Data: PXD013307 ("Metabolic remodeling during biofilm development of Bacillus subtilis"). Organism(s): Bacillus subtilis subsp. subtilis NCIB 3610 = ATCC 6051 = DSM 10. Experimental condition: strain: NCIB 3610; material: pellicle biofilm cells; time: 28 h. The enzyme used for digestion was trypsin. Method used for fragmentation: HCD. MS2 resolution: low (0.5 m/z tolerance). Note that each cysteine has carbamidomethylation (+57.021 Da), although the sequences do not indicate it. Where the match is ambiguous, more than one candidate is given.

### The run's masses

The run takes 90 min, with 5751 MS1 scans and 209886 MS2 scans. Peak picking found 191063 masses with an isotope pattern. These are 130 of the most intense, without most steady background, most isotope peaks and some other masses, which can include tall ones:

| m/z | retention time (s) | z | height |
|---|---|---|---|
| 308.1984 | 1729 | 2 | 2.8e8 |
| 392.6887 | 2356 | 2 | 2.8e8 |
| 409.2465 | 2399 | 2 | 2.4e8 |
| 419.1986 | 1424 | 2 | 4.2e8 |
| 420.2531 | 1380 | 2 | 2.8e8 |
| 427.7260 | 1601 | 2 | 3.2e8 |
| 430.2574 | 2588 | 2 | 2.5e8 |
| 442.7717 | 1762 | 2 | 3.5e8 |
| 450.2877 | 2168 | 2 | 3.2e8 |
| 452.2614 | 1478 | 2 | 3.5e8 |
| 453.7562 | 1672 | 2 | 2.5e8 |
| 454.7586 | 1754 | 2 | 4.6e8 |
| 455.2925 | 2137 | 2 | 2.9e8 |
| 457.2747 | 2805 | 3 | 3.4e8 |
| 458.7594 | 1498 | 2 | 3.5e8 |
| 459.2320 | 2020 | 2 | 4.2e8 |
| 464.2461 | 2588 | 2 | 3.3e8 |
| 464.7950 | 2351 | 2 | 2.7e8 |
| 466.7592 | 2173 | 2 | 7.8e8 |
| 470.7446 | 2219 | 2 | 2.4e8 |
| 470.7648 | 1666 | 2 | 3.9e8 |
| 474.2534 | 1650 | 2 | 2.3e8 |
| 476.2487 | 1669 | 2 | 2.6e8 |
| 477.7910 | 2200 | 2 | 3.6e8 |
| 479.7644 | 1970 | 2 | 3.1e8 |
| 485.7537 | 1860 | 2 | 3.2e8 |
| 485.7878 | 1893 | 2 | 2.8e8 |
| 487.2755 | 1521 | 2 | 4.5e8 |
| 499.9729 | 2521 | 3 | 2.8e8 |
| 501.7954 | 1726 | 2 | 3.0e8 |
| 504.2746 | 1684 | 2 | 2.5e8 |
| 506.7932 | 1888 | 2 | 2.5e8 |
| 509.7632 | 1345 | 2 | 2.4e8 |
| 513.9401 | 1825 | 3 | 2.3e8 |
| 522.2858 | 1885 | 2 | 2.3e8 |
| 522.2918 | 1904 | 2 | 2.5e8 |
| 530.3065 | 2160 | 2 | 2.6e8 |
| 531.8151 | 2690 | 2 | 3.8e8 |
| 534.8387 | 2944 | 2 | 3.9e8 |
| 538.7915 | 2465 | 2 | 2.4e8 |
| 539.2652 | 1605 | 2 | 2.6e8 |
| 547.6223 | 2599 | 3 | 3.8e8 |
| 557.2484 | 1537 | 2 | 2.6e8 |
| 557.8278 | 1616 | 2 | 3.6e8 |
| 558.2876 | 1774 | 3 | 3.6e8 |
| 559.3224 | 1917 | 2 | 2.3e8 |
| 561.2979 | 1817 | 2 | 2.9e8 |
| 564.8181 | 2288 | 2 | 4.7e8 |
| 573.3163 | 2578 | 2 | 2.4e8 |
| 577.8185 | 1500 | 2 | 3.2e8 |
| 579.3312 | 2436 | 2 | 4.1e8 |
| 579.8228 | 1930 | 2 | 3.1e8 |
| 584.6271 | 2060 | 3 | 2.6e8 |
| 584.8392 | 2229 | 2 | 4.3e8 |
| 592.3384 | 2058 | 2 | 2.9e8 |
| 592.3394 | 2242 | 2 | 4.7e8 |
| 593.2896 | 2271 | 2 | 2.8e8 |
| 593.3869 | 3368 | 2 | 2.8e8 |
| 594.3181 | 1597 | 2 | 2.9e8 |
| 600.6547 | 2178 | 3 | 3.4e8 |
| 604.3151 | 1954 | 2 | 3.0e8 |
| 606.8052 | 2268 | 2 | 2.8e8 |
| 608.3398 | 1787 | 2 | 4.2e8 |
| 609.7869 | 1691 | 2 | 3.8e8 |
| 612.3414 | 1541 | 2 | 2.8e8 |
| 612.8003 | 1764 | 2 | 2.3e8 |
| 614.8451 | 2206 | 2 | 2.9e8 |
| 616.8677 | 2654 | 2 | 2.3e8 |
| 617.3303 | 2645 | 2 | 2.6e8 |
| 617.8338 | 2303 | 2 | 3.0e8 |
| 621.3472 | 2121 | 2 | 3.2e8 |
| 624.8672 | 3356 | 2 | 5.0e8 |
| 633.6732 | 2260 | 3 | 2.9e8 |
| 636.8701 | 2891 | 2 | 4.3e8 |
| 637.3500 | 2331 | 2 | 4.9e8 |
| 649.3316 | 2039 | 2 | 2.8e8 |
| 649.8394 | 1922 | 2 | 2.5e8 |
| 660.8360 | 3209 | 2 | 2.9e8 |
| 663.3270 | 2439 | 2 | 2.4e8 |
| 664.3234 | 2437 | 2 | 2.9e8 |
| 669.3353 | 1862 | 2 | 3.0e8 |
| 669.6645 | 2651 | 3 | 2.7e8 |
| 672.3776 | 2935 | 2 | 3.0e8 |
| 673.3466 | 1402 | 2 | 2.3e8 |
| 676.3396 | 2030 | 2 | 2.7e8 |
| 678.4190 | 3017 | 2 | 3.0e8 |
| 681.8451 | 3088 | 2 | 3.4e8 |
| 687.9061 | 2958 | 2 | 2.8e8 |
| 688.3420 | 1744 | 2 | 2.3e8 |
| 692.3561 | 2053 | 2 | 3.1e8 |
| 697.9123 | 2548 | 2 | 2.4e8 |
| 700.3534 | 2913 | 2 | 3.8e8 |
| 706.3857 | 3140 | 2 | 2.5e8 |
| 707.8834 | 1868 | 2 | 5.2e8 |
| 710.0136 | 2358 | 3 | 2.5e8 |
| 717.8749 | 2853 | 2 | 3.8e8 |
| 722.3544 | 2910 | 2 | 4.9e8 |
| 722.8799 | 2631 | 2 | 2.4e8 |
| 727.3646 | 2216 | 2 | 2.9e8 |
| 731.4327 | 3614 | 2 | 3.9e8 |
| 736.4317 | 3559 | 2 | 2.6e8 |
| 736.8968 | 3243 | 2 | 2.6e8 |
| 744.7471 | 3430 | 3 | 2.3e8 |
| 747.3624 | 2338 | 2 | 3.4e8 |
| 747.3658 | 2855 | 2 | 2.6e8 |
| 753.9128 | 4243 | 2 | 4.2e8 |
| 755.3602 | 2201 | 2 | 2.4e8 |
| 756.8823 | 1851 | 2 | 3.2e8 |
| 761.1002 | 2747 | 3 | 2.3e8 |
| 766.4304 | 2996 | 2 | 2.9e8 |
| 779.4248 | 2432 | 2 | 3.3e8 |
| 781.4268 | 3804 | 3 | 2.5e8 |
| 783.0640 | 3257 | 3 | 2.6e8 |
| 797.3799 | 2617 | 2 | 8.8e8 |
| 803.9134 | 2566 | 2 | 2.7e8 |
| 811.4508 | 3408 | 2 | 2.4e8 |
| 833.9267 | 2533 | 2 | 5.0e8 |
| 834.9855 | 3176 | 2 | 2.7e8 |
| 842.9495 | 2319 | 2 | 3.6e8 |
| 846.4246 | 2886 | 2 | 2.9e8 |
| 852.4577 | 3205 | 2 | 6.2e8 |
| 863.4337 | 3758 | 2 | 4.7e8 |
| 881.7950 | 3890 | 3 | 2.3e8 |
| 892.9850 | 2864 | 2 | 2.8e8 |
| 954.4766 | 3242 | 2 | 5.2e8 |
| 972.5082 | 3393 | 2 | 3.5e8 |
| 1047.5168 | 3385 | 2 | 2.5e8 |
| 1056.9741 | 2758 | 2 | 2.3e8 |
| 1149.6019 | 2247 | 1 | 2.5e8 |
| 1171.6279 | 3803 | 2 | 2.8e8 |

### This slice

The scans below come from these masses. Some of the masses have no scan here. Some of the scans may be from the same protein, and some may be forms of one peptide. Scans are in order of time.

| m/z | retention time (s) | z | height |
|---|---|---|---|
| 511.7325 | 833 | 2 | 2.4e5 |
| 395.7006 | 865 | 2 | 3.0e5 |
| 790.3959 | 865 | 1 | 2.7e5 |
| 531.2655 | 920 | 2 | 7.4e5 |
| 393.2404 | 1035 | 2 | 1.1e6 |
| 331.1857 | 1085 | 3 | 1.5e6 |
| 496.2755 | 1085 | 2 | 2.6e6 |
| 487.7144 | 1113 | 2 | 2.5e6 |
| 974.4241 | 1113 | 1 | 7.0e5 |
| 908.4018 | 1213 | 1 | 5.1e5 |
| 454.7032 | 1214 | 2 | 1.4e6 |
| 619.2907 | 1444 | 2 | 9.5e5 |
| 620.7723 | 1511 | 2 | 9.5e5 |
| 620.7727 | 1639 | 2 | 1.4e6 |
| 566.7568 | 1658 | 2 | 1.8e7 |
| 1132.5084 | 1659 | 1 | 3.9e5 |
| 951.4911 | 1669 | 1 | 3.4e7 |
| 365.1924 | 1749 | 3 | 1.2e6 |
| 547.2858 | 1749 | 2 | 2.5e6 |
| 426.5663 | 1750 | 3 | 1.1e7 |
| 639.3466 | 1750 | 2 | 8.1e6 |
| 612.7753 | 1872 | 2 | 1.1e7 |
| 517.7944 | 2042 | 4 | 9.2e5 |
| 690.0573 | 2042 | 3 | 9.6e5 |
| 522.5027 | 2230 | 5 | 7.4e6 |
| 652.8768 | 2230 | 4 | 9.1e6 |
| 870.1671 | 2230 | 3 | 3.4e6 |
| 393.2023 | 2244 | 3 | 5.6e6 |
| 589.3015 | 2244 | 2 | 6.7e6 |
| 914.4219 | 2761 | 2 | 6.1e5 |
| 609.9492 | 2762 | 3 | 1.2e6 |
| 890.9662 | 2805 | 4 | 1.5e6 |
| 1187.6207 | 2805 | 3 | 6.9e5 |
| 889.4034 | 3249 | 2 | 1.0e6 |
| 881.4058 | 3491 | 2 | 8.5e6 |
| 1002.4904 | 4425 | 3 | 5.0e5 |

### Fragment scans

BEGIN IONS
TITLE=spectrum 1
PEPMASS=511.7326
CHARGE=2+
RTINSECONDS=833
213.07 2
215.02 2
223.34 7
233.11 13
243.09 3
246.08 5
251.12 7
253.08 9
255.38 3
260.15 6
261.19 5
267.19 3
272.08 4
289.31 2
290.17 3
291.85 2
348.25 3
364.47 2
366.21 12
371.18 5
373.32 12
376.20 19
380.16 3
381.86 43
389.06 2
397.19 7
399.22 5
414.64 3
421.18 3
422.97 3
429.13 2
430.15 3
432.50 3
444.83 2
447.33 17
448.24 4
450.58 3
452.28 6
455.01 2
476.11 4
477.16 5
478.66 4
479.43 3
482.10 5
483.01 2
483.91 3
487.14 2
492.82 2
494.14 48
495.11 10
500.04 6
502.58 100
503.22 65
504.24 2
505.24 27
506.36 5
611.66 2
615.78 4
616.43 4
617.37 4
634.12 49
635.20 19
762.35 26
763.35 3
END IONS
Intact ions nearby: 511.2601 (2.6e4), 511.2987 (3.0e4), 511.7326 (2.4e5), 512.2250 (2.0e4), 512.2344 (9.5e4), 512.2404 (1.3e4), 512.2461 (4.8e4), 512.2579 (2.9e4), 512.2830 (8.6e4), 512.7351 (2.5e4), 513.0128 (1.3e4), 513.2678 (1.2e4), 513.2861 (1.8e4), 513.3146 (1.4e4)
ID: EMKEESNR
Confidence: 0.99
Other candidates: none close
From: Acetyl-coenzyme A synthetase (acsA, P39062)
Annotation: 376.20 is y3, 505.24 is y4, 253.08 is y4^2+, 634.12 is y5, 762.35 is y6, 381.86 is y6^2+, 447.33 is y7^2+, 243.09 is b2-H2O, 371.18 is b3-H2O, 233.11 is a2, 502.58 is prec-H2O^2+, 506.36 is y4 isotope, 635.20 is y5 isotope, 763.35 is y6 isotope

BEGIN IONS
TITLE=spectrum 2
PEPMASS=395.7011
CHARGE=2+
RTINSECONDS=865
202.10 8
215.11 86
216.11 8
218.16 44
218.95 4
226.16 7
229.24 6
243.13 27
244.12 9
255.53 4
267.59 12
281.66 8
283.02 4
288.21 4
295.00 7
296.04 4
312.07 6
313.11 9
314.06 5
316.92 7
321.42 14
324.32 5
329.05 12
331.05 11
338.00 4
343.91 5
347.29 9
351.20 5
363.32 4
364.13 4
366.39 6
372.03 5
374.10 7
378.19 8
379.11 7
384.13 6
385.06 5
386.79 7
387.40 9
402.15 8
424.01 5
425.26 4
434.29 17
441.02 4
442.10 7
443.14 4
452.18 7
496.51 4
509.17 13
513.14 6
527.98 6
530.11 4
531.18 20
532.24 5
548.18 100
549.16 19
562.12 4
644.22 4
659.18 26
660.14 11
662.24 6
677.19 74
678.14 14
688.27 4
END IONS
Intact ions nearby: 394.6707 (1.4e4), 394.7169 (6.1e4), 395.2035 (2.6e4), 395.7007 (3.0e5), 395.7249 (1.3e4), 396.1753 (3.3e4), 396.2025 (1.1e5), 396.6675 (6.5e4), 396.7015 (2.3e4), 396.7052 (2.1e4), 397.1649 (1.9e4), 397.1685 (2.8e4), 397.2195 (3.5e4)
ID: LENSEAK
Confidence: 0.99
Other candidates: none close
From: Acetyl-coenzyme A synthetase (acsA, P39062)
Annotation: 218.16 is y2, 347.29 is y3, 434.29 is y4, 548.18 is y5, 677.19 is y6, 243.13 is b2, 644.22 is b6, 531.18 is y5-NH3, 215.11 is a2, 329.05 is a3 or y3-H2O, 532.24 is y5-NH3 isotope, 549.16 is y5 isotope, 678.14 is y6 isotope

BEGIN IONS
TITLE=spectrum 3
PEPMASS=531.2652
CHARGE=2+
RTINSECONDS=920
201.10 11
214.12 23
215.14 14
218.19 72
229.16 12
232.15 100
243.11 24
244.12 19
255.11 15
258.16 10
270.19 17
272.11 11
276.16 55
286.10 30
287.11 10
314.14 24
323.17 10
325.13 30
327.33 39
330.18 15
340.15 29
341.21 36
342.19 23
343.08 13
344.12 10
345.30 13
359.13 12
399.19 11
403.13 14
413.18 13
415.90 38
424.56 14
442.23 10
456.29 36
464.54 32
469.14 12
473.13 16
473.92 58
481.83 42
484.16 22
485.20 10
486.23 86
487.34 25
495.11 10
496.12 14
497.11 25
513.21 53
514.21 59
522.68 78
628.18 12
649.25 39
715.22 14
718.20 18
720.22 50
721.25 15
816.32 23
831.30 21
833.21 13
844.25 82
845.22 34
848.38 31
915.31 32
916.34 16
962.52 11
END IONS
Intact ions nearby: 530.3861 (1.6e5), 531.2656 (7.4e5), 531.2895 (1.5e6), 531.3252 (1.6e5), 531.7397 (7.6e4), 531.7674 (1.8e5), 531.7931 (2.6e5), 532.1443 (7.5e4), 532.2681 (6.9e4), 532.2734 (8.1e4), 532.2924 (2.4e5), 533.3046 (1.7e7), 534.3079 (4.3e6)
Relative to scan 2, this peptide measures about 271.13 Da heavier. The peaks in common include scan 2's y2. Moved by the same mass: scan 2's b2 to 514.21 (b4 here), b6 to 915.31 (b8 here).
ID: DRLENSEAK
Confidence: 0.99
Other candidates: none close
From: Acetyl-coenzyme A synthetase (acsA, P39062)
Annotation: 218.19 is y2, 473.92 is y8^2+, 272.11 is b2, 514.21 is b4, 628.18 is b5, 715.22 is b6, 844.25 is b7, 915.31 is b8, 201.10 is y2-NH3, 255.11 is b2-NH3, 496.12 is b4-H2O, 497.11 is b4-NH3, 330.18 is y3-NH3 or y6-H2O^2+, 845.22 is b7 isotope, 916.34 is b8 isotope

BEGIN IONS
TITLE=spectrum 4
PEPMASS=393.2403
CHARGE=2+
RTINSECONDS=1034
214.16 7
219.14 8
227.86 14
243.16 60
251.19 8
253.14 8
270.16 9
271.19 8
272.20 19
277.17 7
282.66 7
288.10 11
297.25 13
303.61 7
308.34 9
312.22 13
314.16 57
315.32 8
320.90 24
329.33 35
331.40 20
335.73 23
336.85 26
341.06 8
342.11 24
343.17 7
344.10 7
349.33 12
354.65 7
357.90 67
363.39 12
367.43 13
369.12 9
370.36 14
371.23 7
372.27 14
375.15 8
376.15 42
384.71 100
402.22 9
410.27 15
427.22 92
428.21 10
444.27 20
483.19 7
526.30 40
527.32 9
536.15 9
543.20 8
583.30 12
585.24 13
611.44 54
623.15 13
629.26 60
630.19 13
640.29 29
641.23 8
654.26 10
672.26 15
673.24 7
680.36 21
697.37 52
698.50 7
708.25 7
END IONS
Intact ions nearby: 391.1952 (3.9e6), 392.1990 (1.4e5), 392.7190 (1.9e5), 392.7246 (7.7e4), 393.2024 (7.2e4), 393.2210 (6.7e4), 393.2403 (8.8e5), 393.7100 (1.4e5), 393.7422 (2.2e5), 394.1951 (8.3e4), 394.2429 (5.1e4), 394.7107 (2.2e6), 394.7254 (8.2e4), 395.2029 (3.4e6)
ID: AGNVLRR
Confidence: 0.95
Other candidates: none close
From: Acetyl-coenzyme A synthetase (acsA, P39062)
Annotation: 331.40 is y2, 444.27 is y3, 329.33 is y5^2+, 357.90 is y6^2+, 243.16 is b3, 342.11 is b4, 611.44 is b6, 384.71 is prec-H2O^2+

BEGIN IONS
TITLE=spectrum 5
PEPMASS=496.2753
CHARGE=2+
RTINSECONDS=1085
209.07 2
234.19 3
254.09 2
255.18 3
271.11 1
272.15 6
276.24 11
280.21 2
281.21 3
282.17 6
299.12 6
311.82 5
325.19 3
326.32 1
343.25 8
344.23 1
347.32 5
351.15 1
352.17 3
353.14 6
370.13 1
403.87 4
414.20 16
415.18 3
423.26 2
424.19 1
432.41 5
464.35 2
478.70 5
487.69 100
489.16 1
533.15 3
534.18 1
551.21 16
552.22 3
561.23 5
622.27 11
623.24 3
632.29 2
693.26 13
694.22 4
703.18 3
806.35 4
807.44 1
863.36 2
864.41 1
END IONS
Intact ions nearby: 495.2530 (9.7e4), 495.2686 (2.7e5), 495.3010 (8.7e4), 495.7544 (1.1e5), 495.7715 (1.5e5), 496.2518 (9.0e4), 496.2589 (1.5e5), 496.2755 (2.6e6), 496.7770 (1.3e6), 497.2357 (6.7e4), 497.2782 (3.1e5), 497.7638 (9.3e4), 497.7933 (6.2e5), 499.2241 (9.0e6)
ID: QGLAAHAAPR
Confidence: 0.99
Other candidates: none close
From: Acetyl-coenzyme A synthetase (acsA, P39062)
Annotation: 272.15 is y2, 343.25 is y3, 414.20 is y4, 551.21 is y5, 276.24 is y5^2+, 622.27 is y6, 311.82 is y6^2+, 693.26 is y7, 347.32 is y7^2+, 806.35 is y8, 403.87 is y8^2+, 863.36 is y9, 299.12 is b3, 370.13 is b4, 255.18 is y2-NH3, 282.17 is b3-NH3, 352.17 is b4-H2O, 353.14 is b4-NH3, 423.26 is b5-H2O, 561.23 is b6-NH3, 632.29 is b7-NH3, 271.11 is a3, 487.69 is prec-H2O^2+, 415.18 is y4 isotope, 552.22 is y5 isotope, 623.24 is y6 isotope, 694.22 is y7 isotope, 807.44 is y8 isotope, 864.41 is y9 isotope

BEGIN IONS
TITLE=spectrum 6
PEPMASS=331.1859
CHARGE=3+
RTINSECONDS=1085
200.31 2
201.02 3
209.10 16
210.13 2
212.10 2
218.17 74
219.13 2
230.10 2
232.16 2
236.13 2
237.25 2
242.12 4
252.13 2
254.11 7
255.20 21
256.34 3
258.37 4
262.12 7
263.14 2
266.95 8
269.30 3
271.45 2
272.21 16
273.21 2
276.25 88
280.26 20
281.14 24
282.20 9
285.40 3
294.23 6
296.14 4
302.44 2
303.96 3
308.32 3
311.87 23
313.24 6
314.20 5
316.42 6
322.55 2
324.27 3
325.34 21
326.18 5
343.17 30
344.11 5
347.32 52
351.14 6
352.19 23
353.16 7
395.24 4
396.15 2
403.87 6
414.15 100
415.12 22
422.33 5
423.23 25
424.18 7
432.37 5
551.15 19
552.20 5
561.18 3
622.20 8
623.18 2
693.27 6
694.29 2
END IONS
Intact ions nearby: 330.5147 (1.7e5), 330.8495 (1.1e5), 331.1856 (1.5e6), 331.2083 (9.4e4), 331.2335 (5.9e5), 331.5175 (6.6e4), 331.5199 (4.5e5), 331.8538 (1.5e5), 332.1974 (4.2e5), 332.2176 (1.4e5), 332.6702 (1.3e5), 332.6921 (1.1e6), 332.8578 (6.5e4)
The same neutral mass as scan 5, at another charge and at about the same time. Recurring here: that scan's y3, y4, y5, y5^2+, y6, y6^2+, y7 and y7^2+.
ID: QGLAAHAAPR
Confidence: 0.99
Other candidates: none close
From: Acetyl-coenzyme A synthetase (acsA, P39062)
Annotation: 272.21 is y2, 343.17 is y3, 414.15 is y4, 551.15 is y5, 276.25 is y5^2+, 622.20 is y6, 311.87 is y6^2+, 693.27 is y7, 347.32 is y7^2+, 423.23 is b5-H2O or y9-H2O^2+, 415.12 is y4 isotope, 552.20 is y5 isotope, 623.18 is y6 isotope, 694.29 is y7 isotope

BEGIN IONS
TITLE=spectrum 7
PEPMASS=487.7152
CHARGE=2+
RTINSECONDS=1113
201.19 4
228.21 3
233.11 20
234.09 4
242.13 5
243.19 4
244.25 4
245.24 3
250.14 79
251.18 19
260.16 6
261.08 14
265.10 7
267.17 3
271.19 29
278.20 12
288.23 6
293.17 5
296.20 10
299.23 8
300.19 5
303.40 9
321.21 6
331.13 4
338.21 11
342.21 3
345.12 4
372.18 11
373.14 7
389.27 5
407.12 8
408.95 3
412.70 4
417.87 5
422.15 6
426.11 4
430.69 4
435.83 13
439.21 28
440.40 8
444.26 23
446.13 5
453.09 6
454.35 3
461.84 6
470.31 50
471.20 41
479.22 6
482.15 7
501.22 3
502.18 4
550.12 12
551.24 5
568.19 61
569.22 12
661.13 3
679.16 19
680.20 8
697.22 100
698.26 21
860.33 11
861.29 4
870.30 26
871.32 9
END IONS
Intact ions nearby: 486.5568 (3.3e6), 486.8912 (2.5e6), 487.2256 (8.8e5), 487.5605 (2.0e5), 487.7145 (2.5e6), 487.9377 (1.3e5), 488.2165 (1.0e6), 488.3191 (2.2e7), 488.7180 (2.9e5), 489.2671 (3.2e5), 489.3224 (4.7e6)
ID: NYEETYR
Confidence: 0.99
Other candidates: none close
From: Acetyl-coenzyme A synthetase (acsA, P39062)
Annotation: 338.21 is y2, 439.21 is y3, 568.19 is y4, 697.22 is y5, 860.33 is y6, 278.20 is b2, 407.12 is b3, 321.21 is y2-NH3, 260.16 is b2-H2O, 261.08 is b2-NH3, 250.14 is a2, 440.40 is y3 isotope, 569.22 is y4 isotope, 698.26 is y5 isotope, 861.29 is y6 isotope

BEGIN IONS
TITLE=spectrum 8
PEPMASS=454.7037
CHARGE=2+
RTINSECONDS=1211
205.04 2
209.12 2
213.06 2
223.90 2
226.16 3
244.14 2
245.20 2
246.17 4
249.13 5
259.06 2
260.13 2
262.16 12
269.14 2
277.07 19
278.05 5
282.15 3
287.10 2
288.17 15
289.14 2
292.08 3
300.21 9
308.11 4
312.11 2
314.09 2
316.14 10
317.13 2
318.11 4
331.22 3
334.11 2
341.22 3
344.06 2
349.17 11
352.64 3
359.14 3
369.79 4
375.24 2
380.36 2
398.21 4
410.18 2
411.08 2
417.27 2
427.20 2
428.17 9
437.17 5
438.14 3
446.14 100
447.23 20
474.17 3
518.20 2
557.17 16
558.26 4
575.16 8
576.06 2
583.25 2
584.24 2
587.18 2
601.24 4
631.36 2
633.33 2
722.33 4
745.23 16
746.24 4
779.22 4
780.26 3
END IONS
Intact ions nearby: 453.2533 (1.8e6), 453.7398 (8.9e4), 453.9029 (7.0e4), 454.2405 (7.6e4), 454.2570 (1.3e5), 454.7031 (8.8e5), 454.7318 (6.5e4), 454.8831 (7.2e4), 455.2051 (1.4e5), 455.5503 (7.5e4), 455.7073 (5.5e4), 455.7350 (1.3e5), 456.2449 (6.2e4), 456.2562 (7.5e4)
ID: EGFEPSDK
Confidence: 0.99
Other candidates: none close
From: Acetyl-coenzyme A synthetase (acsA, P39062)
Annotation: 262.16 is y2, 349.17 is y3, 446.14 is y4, 575.16 is y5, 288.17 is y5^2+, 722.33 is y6, 779.22 is y7, 334.11 is b3, 244.14 is y2-H2O, 331.22 is y3-H2O, 428.17 is y4-H2O, 557.17 is y5-H2O, 316.14 is b3-H2O, 745.23 is b7-NH3, 447.23 is y4 isotope, 576.06 is y5 isotope, 746.24 is b7-NH3 isotope

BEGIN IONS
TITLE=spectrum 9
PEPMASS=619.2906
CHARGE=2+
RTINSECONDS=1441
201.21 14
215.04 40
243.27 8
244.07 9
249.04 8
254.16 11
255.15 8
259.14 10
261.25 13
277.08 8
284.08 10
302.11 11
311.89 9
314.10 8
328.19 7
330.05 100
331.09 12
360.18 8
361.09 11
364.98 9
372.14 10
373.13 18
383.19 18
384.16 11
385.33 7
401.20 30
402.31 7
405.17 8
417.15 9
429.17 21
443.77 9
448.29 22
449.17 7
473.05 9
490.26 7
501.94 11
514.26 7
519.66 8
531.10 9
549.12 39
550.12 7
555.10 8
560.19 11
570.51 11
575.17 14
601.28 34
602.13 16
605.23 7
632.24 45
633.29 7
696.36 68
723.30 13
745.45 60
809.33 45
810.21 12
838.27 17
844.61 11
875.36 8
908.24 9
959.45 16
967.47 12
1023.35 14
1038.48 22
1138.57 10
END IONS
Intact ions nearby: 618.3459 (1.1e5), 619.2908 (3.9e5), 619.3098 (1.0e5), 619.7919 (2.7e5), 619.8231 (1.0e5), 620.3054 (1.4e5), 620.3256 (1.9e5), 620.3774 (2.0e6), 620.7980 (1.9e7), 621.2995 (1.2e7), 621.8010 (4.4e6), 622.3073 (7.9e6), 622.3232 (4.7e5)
ID: VDDVIM[Oxidation]TSGER
Confidence: 0.99
Other candidates: none close
From: Acetyl-coenzyme A synthetase (acsA, P39062)
Annotation: 361.09 is y3, 448.29 is y4, 549.12 is y5, 696.36 is y6, 809.33 is y7, 405.17 is y7^2+, 908.24 is y8, 1023.35 is y9, 1138.57 is y10, 215.04 is b2, 330.05 is b3, 429.17 is b4, 531.10 is y5-H2O, 302.11 is a3, 401.20 is a4, 514.26 is a5, 449.17 is y4 isotope, 550.12 is y5 isotope, 810.21 is y7 isotope

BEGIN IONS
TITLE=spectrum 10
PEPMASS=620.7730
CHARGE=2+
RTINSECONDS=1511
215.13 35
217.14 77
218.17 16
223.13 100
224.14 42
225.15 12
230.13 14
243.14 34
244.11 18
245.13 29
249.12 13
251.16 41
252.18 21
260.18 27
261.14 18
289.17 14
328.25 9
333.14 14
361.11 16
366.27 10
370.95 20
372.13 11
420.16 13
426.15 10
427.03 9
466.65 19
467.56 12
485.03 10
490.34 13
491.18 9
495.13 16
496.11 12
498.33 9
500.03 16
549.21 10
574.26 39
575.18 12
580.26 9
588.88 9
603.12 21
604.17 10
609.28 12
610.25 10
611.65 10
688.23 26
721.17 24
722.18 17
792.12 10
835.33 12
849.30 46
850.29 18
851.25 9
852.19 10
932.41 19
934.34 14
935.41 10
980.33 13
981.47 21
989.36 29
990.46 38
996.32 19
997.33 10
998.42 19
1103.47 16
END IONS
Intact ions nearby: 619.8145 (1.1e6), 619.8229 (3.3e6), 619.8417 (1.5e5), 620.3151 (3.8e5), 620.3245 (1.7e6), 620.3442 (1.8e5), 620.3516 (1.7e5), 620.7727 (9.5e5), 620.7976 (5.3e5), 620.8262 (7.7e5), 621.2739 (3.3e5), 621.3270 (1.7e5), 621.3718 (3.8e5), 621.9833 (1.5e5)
ID: M[Oxidation]LMGAGDEMAAK
Confidence: 0.70
Other candidates: MLM[Oxidation]GAGDEMAAK (0.25)
Positional isomers that this scan does not fully resolve.
From: Acetyl-coenzyme A synthetase (acsA, P39062)
Annotation for the first candidate: 289.17 is y3, 420.16 is y4, 549.21 is y5, 721.17 is y7, 361.11 is y7^2+, 792.12 is y8, 849.30 is y9, 980.33 is y10, 243.14 is b2-H2O, 934.34 is b9-H2O, 611.65 is prec-H2O^2+, 850.29 is y9 isotope, 935.41 is b9-H2O isotope

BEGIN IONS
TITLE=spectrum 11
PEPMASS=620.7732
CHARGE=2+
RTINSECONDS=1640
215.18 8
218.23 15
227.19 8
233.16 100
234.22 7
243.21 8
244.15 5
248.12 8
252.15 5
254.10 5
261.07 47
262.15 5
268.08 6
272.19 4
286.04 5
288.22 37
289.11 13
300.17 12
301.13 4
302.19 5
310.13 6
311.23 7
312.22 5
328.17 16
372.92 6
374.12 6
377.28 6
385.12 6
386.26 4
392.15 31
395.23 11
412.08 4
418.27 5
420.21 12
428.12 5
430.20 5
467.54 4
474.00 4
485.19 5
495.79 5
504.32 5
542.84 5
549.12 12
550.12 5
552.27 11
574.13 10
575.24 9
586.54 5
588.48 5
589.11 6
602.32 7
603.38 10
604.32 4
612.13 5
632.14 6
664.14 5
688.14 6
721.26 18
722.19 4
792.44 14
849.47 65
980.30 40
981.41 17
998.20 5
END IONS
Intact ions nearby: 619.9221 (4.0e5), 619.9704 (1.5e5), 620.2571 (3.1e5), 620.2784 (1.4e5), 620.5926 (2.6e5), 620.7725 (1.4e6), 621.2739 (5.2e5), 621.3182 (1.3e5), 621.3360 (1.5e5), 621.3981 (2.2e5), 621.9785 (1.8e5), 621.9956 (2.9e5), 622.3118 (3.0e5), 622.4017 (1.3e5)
ID: M[Oxidation]LMGAGDEMAAK
Confidence: 0.99
Other candidates: none close
From: Acetyl-coenzyme A synthetase (acsA, P39062)
Annotation: 218.23 is y2, 420.21 is y4, 549.12 is y5, 721.26 is y7, 792.44 is y8, 849.47 is y9, 980.30 is y10, 261.07 is b2, 392.15 is b3, 272.19 is y3-NH3, 243.21 is b2-H2O, 233.16 is a2, 550.12 is y5 isotope, 722.19 is y7 isotope, 981.41 is y10 isotope

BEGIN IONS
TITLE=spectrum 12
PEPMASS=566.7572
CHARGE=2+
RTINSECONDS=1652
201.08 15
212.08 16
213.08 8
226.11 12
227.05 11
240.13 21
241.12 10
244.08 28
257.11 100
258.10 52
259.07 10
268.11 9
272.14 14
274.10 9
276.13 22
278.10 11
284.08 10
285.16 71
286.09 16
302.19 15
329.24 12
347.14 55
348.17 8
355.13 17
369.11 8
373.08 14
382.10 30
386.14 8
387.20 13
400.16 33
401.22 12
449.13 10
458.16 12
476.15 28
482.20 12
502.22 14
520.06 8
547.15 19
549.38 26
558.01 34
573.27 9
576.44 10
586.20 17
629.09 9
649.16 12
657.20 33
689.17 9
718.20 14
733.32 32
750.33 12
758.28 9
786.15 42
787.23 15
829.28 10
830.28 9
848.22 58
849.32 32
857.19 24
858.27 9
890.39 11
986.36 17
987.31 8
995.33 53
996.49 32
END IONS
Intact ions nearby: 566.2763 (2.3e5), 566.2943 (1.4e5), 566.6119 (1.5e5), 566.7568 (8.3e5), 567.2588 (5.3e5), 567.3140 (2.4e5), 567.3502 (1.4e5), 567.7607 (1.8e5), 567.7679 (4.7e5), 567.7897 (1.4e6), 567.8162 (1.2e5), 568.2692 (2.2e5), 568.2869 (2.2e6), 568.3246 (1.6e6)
ID: HFDWAEAEK
Confidence: 0.99
Other candidates: none close
From: Acetyl-coenzyme A synthetase (acsA, P39062)
Annotation: 276.13 is y2, 347.14 is y3, 476.15 is y4, 547.15 is y5, 274.10 is y5^2+, 733.32 is y6, 848.22 is y7, 995.33 is y8, 285.16 is b2, 400.16 is b3, 586.20 is b4, 657.20 is b5, 786.15 is b6, 986.36 is b8, 458.16 is y4-H2O, 382.10 is b3-H2O, 257.11 is a2, 758.28 is a6, 558.01 is prec-H2O^2+, 401.22 is b3 isotope, 787.23 is b6 isotope, 849.32 is y7 isotope, 987.31 is b8 isotope, 996.49 is y8 isotope

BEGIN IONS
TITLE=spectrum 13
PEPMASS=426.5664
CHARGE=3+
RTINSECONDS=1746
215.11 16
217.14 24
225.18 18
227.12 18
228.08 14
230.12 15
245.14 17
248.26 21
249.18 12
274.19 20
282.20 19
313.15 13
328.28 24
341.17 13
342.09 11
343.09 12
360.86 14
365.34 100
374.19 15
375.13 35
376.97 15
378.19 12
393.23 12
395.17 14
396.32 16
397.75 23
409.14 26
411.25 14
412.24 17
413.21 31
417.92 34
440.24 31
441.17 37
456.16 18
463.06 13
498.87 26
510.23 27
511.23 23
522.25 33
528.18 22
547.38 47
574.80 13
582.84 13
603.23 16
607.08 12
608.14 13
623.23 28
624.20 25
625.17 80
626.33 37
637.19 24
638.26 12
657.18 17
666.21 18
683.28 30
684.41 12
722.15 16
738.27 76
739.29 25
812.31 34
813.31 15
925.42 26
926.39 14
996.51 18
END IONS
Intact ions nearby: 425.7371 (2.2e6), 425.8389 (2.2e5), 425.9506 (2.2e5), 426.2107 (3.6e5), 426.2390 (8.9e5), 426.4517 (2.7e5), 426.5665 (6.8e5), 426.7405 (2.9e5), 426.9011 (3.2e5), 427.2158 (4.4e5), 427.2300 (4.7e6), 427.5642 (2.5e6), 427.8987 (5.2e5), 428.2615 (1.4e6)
ID: ALPAIEGDHNLK
Confidence: 0.99
Other candidates: none close
From: Acetyl-coenzyme A synthetase (acsA, P39062)
Annotation: 374.19 is y3, 511.23 is y4, 683.28 is y6, 812.31 is y7, 925.42 is y8, 996.51 is y9, 498.87 is y9^2+, 547.38 is y10^2+, 365.34 is y10^3+, 282.20 is b3, 510.23 is b10^2+, 375.13 is b8-H2O^2+, 684.41 is y6 isotope, 813.31 is y7 isotope, 926.39 is y8 isotope

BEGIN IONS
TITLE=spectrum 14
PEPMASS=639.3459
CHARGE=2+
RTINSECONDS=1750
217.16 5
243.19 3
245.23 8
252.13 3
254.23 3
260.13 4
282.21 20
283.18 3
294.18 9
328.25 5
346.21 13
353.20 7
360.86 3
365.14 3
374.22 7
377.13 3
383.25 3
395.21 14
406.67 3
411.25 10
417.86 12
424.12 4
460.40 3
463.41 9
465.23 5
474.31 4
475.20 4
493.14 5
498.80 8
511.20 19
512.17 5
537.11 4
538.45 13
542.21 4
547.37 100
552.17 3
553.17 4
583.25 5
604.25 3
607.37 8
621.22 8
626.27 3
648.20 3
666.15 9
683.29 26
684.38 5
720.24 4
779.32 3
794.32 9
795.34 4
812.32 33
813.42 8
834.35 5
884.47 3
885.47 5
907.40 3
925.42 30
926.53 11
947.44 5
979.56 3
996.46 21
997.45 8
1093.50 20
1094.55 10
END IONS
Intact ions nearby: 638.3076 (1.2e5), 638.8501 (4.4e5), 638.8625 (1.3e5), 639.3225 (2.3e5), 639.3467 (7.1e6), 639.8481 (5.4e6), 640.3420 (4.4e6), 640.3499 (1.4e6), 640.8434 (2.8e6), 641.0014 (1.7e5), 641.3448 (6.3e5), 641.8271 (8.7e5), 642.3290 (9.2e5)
Same neutral mass as scan 13, at another charge and at about the same time. The peaks in common include that scan's y3, y4, y6, y7, y8, y9, y9^2+ and y10^2+.
ID: ALPAIEGDHNLK
Confidence: 0.99
Other candidates: none close
From: Acetyl-coenzyme A synthetase (acsA, P39062)
Annotation: 260.13 is y2, 374.22 is y3, 511.20 is y4, 626.27 is y5, 683.29 is y6, 812.32 is y7, 406.67 is y7^2+, 925.42 is y8, 463.41 is y8^2+, 996.46 is y9, 498.80 is y9^2+, 1093.50 is y10, 547.37 is y10^2+, 282.21 is b3, 353.20 is b4, 243.19 is y2-NH3, 493.14 is y4-H2O, 794.32 is y7-H2O, 907.40 is y8-H2O, 538.45 is y10-H2O^2+, 254.23 is a3, 512.17 is y4 isotope, 684.38 is y6 isotope, 813.42 is y7 isotope, 926.53 is y8 isotope, 997.45 is y9 isotope, 1094.55 is y10 isotope

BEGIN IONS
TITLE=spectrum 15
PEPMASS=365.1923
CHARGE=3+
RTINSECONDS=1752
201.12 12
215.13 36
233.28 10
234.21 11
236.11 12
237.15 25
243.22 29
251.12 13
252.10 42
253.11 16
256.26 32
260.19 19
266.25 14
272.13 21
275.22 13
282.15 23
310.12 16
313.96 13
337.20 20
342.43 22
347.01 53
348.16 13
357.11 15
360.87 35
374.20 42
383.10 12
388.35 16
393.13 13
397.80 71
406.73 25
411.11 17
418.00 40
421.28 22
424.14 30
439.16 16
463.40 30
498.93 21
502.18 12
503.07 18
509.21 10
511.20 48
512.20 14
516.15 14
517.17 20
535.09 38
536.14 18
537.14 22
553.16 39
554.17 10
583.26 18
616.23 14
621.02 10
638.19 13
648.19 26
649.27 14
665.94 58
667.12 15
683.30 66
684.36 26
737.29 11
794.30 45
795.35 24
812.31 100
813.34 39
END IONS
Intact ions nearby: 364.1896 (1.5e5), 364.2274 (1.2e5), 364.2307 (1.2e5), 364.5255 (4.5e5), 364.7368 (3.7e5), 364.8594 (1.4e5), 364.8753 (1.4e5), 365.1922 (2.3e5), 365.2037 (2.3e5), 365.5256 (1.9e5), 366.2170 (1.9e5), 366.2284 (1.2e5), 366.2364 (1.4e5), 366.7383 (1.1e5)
Against scan 14, the neutral mass is about 184.12 Da lighter. The two peak together, so the shorter may have broken off the longer in the ion source. Recurring here: scan 14's y2, y3, y4, y6, y7, y7^2+, y8^2+ and y9^2+.
ID: PAIEGDHNLK
Confidence: 0.99
Other candidates: none close
From: Acetyl-coenzyme A synthetase (acsA, P39062)
Annotation: 260.19 is y2, 374.20 is y3, 511.20 is y4, 256.26 is y4^2+, 683.30 is y6, 342.43 is y6^2+, 812.31 is y7, 406.73 is y7^2+, 463.40 is y8^2+, 498.93 is y9^2+, 282.15 is b3, 411.11 is b4, 583.26 is b6, 360.87 is b7^2+, 418.00 is b8^2+, 393.13 is b4-H2O, 512.20 is y4 isotope, 684.36 is y6 isotope, 813.34 is y7 isotope

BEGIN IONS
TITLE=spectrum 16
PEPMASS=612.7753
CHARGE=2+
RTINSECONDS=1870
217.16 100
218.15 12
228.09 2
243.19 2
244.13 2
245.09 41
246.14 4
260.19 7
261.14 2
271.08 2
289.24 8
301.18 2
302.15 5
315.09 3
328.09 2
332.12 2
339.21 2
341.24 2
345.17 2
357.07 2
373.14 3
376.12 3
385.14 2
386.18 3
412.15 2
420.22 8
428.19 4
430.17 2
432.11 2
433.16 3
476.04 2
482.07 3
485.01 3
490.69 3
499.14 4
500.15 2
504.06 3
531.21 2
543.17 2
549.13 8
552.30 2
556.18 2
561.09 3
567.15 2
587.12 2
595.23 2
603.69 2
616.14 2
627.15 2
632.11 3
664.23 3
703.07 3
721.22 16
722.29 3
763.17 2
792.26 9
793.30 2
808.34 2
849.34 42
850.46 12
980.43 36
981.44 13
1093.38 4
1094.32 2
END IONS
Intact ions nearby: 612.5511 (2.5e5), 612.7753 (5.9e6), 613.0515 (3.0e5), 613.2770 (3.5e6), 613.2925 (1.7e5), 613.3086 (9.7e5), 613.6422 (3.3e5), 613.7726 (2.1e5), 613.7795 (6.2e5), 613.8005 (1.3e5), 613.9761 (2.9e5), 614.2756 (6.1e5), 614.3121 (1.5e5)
Relative to scan 11, this peptide measures about 16.00 Da lighter. Shared peaks include that scan's y2, y4, y5, y7, y8, y9 and y10. Moved by the same mass: scan 11's b2 to 245.09, b3 to 376.12.
ID: MLMGAGDEMAAK
Confidence: 0.99
Other candidates: none close
From: Acetyl-coenzyme A synthetase (acsA, P39062)
Annotation: 218.15 is y2, 289.24 is y3, 420.22 is y4, 549.13 is y5, 664.23 is y6, 721.22 is y7, 792.26 is y8, 849.34 is y9, 980.43 is y10, 490.69 is y10^2+, 1093.38 is y11, 245.09 is b2, 376.12 is b3, 433.16 is b4, 561.09 is b6, 271.08 is y3-H2O, 531.21 is y5-H2O, 228.09 is b2-NH3, 543.17 is b6-H2O, 217.16 is a2, 603.69 is prec-H2O^2+, 722.29 is y7 isotope, 793.30 is y8 isotope, 850.46 is y9 isotope, 981.44 is y10 isotope, 1094.32 is y11 isotope

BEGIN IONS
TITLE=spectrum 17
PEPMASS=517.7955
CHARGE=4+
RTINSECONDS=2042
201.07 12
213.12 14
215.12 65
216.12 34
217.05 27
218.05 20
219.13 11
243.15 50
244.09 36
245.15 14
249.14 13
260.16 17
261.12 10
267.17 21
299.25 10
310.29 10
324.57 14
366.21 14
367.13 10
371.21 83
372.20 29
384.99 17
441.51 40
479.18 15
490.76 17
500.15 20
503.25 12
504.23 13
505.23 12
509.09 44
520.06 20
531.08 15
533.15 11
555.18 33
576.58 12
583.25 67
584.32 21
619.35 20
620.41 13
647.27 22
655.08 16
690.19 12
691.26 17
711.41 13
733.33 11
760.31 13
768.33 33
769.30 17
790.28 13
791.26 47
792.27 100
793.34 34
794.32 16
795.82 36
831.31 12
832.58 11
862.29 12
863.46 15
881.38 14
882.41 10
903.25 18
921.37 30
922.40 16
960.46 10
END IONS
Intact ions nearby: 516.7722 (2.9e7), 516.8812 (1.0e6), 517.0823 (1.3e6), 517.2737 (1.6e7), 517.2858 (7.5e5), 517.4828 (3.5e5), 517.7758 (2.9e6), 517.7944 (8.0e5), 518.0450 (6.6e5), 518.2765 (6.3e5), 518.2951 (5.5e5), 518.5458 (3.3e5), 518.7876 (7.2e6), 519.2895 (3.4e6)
ID: LVEHPAIAEAGVIGKPDPVR
Confidence: 0.99
Other candidates: none close
From: Acetyl-coenzyme A synthetase (acsA, P39062)
Annotation: 371.21 is y3, 583.25 is y5, 768.33 is y7, 881.38 is y8, 441.51 is y8^2+, 555.18 is y11^2+, 655.08 is y13^2+, 795.82 is y16^2+, 213.12 is b2, 479.18 is b4, 647.27 is b6, 760.31 is b7, 831.31 is b8, 960.46 is b9, 792.27 is b16^2+, 863.46 is y8-H2O, 711.41 is y6 or y14^2+, 372.20 is y3 isotope, 584.32 is y5 isotope, 769.30 is y7 isotope, 882.41 is y8 isotope

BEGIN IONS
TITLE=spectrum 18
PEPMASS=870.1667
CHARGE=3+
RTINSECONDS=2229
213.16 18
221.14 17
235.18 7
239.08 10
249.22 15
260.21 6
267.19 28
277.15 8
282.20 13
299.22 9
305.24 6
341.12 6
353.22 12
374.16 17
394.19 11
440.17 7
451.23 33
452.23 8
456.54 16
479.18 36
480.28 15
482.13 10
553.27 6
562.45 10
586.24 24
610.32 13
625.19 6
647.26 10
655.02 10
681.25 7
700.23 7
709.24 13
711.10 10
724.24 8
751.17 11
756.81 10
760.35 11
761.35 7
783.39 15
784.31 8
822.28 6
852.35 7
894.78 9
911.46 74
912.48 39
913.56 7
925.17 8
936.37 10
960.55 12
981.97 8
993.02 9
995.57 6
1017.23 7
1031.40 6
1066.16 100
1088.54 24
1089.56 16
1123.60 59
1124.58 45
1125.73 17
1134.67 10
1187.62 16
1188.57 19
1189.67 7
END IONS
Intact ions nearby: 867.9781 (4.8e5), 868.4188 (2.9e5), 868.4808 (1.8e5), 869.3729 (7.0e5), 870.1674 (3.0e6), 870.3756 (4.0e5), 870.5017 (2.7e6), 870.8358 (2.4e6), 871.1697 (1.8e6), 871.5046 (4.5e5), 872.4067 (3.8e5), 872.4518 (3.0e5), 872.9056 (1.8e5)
Compared with scan 17, the neutral mass is about 540.33 Da heavier. Recurring here: that scan's b2, b4, b6, b7 and b9. Shifted by that mass, divided by the ion's charge: that scan's y3 to 911.46 (y8 here), y5 to 1123.60 (y10 here), y13^2+ to 925.17 (y18^2+ here).
ID: LVEHPAIAEAGVIGKPDPVRGEIIK
Confidence: 0.99
Other candidates: none close
From: Acetyl-coenzyme A synthetase (acsA, P39062)
Annotation: 260.21 is y2, 911.46 is y8, 456.54 is y8^2+, 1123.60 is y10, 562.45 is y10^2+, 925.17 is y18^2+, 213.16 is b2, 479.18 is b4, 647.26 is b6, 760.35 is b7, 960.55 is b9, 1031.40 is b10, 1088.54 is b11, 1187.62 is b12, 451.23 is a4, 655.02 is y12^2+ or y19^3+, 480.28 is b4 isotope, 912.48 is y8 isotope, 1089.56 is b11 isotope, 1124.58 is y10 isotope

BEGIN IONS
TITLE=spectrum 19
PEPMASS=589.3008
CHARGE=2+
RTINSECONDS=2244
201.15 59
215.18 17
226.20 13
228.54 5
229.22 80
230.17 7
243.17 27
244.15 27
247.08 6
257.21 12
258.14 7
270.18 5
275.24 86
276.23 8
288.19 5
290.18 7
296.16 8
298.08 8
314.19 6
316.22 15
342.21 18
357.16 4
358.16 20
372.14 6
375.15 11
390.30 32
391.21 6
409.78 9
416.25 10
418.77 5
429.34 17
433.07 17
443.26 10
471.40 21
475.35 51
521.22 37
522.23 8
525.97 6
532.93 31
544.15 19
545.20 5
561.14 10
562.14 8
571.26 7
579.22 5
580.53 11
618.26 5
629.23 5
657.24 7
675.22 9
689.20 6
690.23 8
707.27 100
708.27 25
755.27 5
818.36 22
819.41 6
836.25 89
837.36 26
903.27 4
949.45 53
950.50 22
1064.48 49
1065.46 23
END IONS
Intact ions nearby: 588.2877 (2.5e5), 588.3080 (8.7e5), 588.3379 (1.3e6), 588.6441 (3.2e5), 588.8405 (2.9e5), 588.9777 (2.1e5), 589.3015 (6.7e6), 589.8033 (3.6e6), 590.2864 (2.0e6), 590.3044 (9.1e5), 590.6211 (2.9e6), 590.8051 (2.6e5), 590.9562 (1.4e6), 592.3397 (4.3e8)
ID: LDIEWMDKK
Confidence: 0.99
Other candidates: none close
From: Acetyl-coenzyme A synthetase (acsA, P39062)
Annotation: 275.24 is y2, 390.30 is y3, 521.22 is y4, 707.27 is y5, 836.25 is y6, 418.77 is y6^2+, 949.45 is y7, 475.35 is y7^2+, 1064.48 is y8, 532.93 is y8^2+, 229.22 is b2, 342.21 is b3, 471.40 is b4, 657.24 is b5, 903.27 is b7, 257.21 is y2-H2O, 372.14 is y3-H2O, 689.20 is y5-H2O, 690.23 is y5-NH3, 818.36 is y6-H2O, 201.15 is a2, 314.19 is a3, 443.26 is a4, 629.23 is a5, 580.53 is prec-H2O^2+, 391.21 is y3 isotope, 522.23 is y4 isotope, 708.27 is y5 isotope, 837.36 is y6 isotope, 950.50 is y7 isotope, 1065.46 is y8 isotope

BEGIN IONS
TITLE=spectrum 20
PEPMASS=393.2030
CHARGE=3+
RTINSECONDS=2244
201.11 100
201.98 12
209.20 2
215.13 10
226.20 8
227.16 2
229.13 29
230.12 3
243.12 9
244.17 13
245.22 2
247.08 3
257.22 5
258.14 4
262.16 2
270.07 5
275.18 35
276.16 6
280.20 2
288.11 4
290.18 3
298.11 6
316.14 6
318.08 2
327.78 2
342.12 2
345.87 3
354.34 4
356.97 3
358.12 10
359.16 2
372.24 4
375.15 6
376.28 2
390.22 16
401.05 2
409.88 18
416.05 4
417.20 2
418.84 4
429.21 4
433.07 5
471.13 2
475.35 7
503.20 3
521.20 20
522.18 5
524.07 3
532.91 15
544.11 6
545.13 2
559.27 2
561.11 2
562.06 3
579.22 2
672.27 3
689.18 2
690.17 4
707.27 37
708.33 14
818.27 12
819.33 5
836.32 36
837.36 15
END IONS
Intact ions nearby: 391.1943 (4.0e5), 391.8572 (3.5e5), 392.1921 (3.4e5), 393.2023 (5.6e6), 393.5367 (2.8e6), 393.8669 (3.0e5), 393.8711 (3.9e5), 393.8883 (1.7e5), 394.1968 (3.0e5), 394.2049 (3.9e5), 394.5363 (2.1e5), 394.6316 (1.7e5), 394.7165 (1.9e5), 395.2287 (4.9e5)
Same neutral mass as scan 19, in a different charge state and at about the same time. Shared peaks include scan 19's y2, y3, y4, y5, y6, y6^2+, y7^2+ and y8^2+.
ID: LDIEWMDKK
Confidence: 0.99
Other candidates: none close
From: Acetyl-coenzyme A synthetase (acsA, P39062)
Annotation: 275.18 is y2, 390.22 is y3, 521.20 is y4, 707.27 is y5, 836.32 is y6, 418.84 is y6^2+, 475.35 is y7^2+, 532.91 is y8^2+, 229.13 is b2, 342.12 is b3, 471.13 is b4, 409.88 is y6-H2O^2+, 201.11 is a2, 522.18 is y4 isotope, 708.33 is y5 isotope, 837.36 is y6 isotope

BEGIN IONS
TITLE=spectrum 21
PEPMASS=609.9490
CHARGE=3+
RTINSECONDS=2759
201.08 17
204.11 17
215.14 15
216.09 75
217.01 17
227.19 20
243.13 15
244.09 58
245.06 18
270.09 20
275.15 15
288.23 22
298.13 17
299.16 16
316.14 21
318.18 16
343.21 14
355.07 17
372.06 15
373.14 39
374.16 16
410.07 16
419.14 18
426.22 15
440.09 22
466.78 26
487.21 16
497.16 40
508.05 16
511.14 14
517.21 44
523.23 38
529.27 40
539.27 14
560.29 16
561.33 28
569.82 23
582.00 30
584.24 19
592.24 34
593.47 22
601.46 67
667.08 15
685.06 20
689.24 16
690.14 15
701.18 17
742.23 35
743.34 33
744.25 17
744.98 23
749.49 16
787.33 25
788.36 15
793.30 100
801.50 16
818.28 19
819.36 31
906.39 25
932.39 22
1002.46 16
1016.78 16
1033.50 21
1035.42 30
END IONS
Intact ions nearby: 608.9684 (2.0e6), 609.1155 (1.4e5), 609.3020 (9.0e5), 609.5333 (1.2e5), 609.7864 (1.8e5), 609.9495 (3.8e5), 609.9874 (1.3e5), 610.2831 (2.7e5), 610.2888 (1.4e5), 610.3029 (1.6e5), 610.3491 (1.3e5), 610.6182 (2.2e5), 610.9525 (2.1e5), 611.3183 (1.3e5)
ID: GWPSMMHTIWNNPEK
Confidence: 0.99
Other candidates: none close
From: Acetyl-coenzyme A synthetase (acsA, P39062)
Annotation: 373.14 is y3, 487.21 is y4, 601.46 is y5, 787.33 is y6, 569.82 is y9^2+, 701.18 is y11^2+, 793.30 is y13^2+, 529.27 is y13^3+, 244.09 is b2, 584.24 is y5-NH3, 410.07 is b4-H2O, 216.09 is a2, 788.36 is y6 isotope

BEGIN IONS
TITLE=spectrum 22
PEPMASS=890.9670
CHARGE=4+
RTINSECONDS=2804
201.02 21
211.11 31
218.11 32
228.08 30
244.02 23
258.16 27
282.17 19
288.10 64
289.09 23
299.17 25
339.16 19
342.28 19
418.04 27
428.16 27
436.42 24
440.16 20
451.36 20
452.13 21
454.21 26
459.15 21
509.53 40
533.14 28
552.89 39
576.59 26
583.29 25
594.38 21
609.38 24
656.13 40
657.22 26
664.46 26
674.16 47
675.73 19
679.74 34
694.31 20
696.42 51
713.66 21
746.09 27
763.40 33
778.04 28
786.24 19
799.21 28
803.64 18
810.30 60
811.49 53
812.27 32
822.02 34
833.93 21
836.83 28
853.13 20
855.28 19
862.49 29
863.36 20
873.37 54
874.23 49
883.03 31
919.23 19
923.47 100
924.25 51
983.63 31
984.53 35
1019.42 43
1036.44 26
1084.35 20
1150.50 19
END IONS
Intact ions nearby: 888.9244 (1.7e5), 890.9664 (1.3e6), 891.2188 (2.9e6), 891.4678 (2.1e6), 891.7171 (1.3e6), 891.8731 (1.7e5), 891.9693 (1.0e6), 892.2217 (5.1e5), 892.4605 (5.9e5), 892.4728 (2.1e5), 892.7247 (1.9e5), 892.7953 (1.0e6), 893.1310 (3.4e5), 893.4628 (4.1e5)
ID: IPVDKLPHLQHVFVVGGEAESGTNIINYDEAAK
Confidence: 0.99
Other candidates: none close
From: Acetyl-coenzyme A synthetase (acsA, P39062)
Annotation: 218.11 is y2, 533.14 is y5, 696.42 is y6, 810.30 is y7, 923.47 is y8, 1036.44 is y9, 1150.50 is y10, 211.11 is b2, 763.40 is b7, 919.23 is b17^2+, 983.63 is b18^2+, 656.13 is b18^3+, 679.74 is b19^3+, 282.17 is a3

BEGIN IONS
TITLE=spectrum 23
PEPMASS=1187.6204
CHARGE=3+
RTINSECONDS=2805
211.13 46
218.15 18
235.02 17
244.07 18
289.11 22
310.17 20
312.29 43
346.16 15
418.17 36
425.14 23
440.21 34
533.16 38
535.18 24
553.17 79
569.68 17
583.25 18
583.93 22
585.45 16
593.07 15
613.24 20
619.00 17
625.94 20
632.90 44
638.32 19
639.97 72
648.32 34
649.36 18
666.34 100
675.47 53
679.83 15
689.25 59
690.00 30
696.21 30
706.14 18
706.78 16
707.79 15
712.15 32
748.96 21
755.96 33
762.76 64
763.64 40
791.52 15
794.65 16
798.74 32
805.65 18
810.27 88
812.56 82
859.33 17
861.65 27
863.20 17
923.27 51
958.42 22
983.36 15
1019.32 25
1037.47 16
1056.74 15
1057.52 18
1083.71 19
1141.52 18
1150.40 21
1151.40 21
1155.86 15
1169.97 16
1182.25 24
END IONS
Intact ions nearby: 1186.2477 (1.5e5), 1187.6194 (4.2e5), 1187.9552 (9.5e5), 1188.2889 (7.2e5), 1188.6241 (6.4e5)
Same neutral mass as scan 22, in a different charge state and at about the same time. Shared peaks include scan 22's b2, b18^2+, y2, y5, y6, y7, y8 and y10.
ID: IPVDKLPHLQHVFVVGGEAESGTNIINYDEAAK
Confidence: 0.99
Other candidates: none close
From: Acetyl-coenzyme A synthetase (acsA, P39062)
Annotation: 218.15 is y2, 289.11 is y3, 418.17 is y4, 533.16 is y5, 696.21 is y6, 810.27 is y7, 923.27 is y8, 1150.40 is y10, 211.13 is b2, 310.17 is b3, 425.14 is b4, 553.17 is b5, 666.34 is b6, 1141.52 is b10, 639.97 is b11^2+, 689.25 is b12^2+, 812.56 is b14^2+, 613.24 is b17^3+, 983.36 is b18^2+, 1083.71 is b20^2+, 1155.86 is b22^2+, 535.18 is b5-H2O, 648.32 is b6-H2O, 638.32 is a6, 762.76 is y14^2+ or b13^2+, 649.36 is b6-H2O isotope

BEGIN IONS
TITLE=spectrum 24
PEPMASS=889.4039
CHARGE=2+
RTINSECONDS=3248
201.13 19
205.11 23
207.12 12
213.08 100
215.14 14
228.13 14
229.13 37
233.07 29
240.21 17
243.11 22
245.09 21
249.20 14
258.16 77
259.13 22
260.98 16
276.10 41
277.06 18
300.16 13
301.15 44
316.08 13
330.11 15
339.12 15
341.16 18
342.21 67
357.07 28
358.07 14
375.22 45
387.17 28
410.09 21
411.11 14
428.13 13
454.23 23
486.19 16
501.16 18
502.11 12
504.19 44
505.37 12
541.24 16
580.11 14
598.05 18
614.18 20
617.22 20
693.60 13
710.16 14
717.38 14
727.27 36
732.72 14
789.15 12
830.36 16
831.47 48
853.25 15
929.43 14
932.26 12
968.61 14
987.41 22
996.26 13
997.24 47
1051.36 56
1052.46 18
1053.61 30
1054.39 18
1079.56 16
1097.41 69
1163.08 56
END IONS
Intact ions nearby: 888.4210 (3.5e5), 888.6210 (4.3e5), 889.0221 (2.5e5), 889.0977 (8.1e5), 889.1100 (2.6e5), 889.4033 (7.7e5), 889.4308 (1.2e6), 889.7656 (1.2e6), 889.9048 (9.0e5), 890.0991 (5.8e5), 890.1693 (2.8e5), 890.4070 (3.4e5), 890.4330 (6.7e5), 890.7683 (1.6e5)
ID: AWELNLPAGDLSTM[Oxidation]ED
Confidence: 0.90
Other candidates: none close
From: Acetyl-coenzyme A synthetase (acsA, P39062)
Annotation: 410.09 is y3, 598.05 is y5, 1051.36 is y10, 258.16 is b2, 387.17 is b3, 614.18 is b5, 727.27 is b6, 245.09 is y2-H2O, 1052.46 is y10 isotope

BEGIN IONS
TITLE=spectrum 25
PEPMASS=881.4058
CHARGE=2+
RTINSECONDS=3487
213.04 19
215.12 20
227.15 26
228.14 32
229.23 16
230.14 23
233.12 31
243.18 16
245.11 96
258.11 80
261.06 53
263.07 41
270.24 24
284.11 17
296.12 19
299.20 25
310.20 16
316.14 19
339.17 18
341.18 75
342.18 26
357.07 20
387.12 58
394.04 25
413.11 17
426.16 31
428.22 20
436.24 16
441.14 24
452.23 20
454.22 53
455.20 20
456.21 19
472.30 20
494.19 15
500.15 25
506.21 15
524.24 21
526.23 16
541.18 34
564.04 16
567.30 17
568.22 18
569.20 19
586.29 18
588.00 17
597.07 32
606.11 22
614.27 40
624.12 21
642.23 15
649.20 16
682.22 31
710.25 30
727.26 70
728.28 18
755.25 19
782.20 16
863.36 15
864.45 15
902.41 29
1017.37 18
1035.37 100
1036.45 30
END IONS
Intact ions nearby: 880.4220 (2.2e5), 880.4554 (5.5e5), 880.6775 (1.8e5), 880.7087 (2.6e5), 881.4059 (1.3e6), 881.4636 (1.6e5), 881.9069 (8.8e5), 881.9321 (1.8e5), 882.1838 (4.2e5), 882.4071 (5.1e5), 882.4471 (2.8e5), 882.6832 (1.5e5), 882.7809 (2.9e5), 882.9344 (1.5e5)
Compared with scan 24, the neutral mass is about 16.00 Da lighter. Shared peaks include that scan's b2, b3, b5 and b6. Shifted by that mass: that scan's y3 to 394.04, y10 to 1035.37.
ID: AWELNLPAGDLSTMED
Confidence: 0.90
Other candidates: none close
From: Acetyl-coenzyme A synthetase (acsA, P39062)
Annotation: 263.07 is y2, 394.04 is y3, 1035.37 is y10, 258.11 is b2, 387.12 is b3, 500.15 is b4, 614.27 is b5, 727.26 is b6, 1017.37 is y10-H2O, 710.25 is b6-NH3, 230.14 is a2, 472.30 is a4, 586.29 is a5, 728.28 is b6 isotope, 1036.45 is y10 isotope

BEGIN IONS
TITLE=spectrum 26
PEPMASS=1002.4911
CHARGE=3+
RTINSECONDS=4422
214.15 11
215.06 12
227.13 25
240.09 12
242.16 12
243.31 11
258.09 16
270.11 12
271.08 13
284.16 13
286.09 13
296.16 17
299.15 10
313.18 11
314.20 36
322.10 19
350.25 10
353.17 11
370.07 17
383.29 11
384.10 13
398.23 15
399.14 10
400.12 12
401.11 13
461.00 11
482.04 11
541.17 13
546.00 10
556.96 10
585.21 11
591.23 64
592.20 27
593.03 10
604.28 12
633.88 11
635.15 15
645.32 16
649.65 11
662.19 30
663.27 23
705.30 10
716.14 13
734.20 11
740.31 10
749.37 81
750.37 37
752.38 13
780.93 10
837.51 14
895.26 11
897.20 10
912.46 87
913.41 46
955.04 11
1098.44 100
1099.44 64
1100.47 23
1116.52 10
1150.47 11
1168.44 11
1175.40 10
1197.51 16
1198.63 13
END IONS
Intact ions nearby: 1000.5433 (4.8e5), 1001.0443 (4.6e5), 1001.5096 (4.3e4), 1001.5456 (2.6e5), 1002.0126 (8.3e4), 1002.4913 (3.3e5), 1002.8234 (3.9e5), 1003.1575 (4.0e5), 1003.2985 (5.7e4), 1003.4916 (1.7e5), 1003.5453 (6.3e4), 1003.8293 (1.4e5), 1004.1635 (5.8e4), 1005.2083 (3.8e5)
ID: FSPESWYGTIEQLGVNVWYSAPTAFR
Confidence: 0.90
Other candidates: none close
From: Acetyl-coenzyme A synthetase (acsA, P39062)
Annotation: 322.10 is y2, 591.23 is y5, 296.16 is y5^2+, 662.19 is y6, 749.37 is y7, 912.46 is y8, 1098.44 is y9, 1197.51 is y10, 734.20 is b6, 897.20 is b7, 1168.44 is b10, 1150.47 is b10-H2O, 592.20 is y5 isotope, 750.37 is y7 isotope, 913.41 is y8 isotope, 1099.44 is y9 isotope, 1198.63 is y10 isotope

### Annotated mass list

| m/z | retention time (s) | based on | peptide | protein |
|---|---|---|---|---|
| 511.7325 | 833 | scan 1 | EMKEESNR | acsA |
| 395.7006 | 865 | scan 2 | LENSEAK | acsA |
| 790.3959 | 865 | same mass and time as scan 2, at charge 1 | LENSEAK | acsA |
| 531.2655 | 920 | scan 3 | DRLENSEAK | acsA |
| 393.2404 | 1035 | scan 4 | AGNVLRR | acsA |
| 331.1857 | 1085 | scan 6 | QGLAAHAAPR | acsA |
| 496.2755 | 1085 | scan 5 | QGLAAHAAPR | acsA |
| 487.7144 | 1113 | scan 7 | NYEETYR | acsA |
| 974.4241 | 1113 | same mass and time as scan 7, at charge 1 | NYEETYR | acsA |
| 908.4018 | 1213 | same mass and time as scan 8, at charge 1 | EGFEPSDK | acsA |
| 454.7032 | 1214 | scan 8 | EGFEPSDK | acsA |
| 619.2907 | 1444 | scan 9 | VDDVIM[Oxidation]TSGER | acsA |
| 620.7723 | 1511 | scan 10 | M[Oxidation]LMGAGDEMAAK (site uncertain) | acsA |
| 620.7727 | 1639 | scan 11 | M[Oxidation]LMGAGDEMAAK | acsA |
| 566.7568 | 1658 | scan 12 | HFDWAEAEK | acsA |
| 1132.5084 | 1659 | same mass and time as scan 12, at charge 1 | HFDWAEAEK | acsA |
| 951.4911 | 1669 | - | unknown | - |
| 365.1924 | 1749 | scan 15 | PAIEGDHNLK | acsA |
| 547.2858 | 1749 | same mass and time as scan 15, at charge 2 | PAIEGDHNLK | acsA |
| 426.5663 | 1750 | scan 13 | ALPAIEGDHNLK | acsA |
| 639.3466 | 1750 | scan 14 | ALPAIEGDHNLK | acsA |
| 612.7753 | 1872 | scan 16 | MLMGAGDEMAAK | acsA |
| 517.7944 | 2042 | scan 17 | LVEHPAIAEAGVIGKPDPVR | acsA |
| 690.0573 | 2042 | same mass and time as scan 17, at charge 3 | LVEHPAIAEAGVIGKPDPVR | acsA |
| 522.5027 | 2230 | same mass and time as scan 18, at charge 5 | LVEHPAIAEAGVIGKPDPVRGEIIK | acsA |
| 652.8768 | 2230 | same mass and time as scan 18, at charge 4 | LVEHPAIAEAGVIGKPDPVRGEIIK | acsA |
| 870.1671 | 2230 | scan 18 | LVEHPAIAEAGVIGKPDPVRGEIIK | acsA |
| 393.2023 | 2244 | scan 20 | LDIEWMDKK | acsA |
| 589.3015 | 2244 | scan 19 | LDIEWMDKK | acsA |
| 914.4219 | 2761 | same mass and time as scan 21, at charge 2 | GWPSMMHTIWNNPEK | acsA |
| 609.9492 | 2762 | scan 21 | GWPSMMHTIWNNPEK | acsA |
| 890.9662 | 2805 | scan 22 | IPVDKLPHLQHVFVVGGEAESGTNIINYDEAAK | acsA |
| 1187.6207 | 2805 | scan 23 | IPVDKLPHLQHVFVVGGEAESGTNIINYDEAAK | acsA |
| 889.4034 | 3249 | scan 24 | AWELNLPAGDLSTM[Oxidation]ED | acsA |
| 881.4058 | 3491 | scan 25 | AWELNLPAGDLSTMED | acsA |
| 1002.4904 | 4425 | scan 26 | FSPESWYGTIEQLGVNVWYSAPTAFR | acsA |

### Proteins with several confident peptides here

- Scans 1, 2, 3, 4, 5, 6, 7, 8, 9, 10, 11, 12, 13, 14, 15, 16, 17, 18, 19, 20, 21, 22, 23, 24, 25 and 26: 19 peptides of Acetyl-coenzyme A synthetase (acsA, P39062). These scans cover residues 5-32, 78-92, 140-148, 160-192, 198-206, 283-320, 411-425, 456-466, 476-500, 507-514, 525-534 and 557-572 of its 572 residues.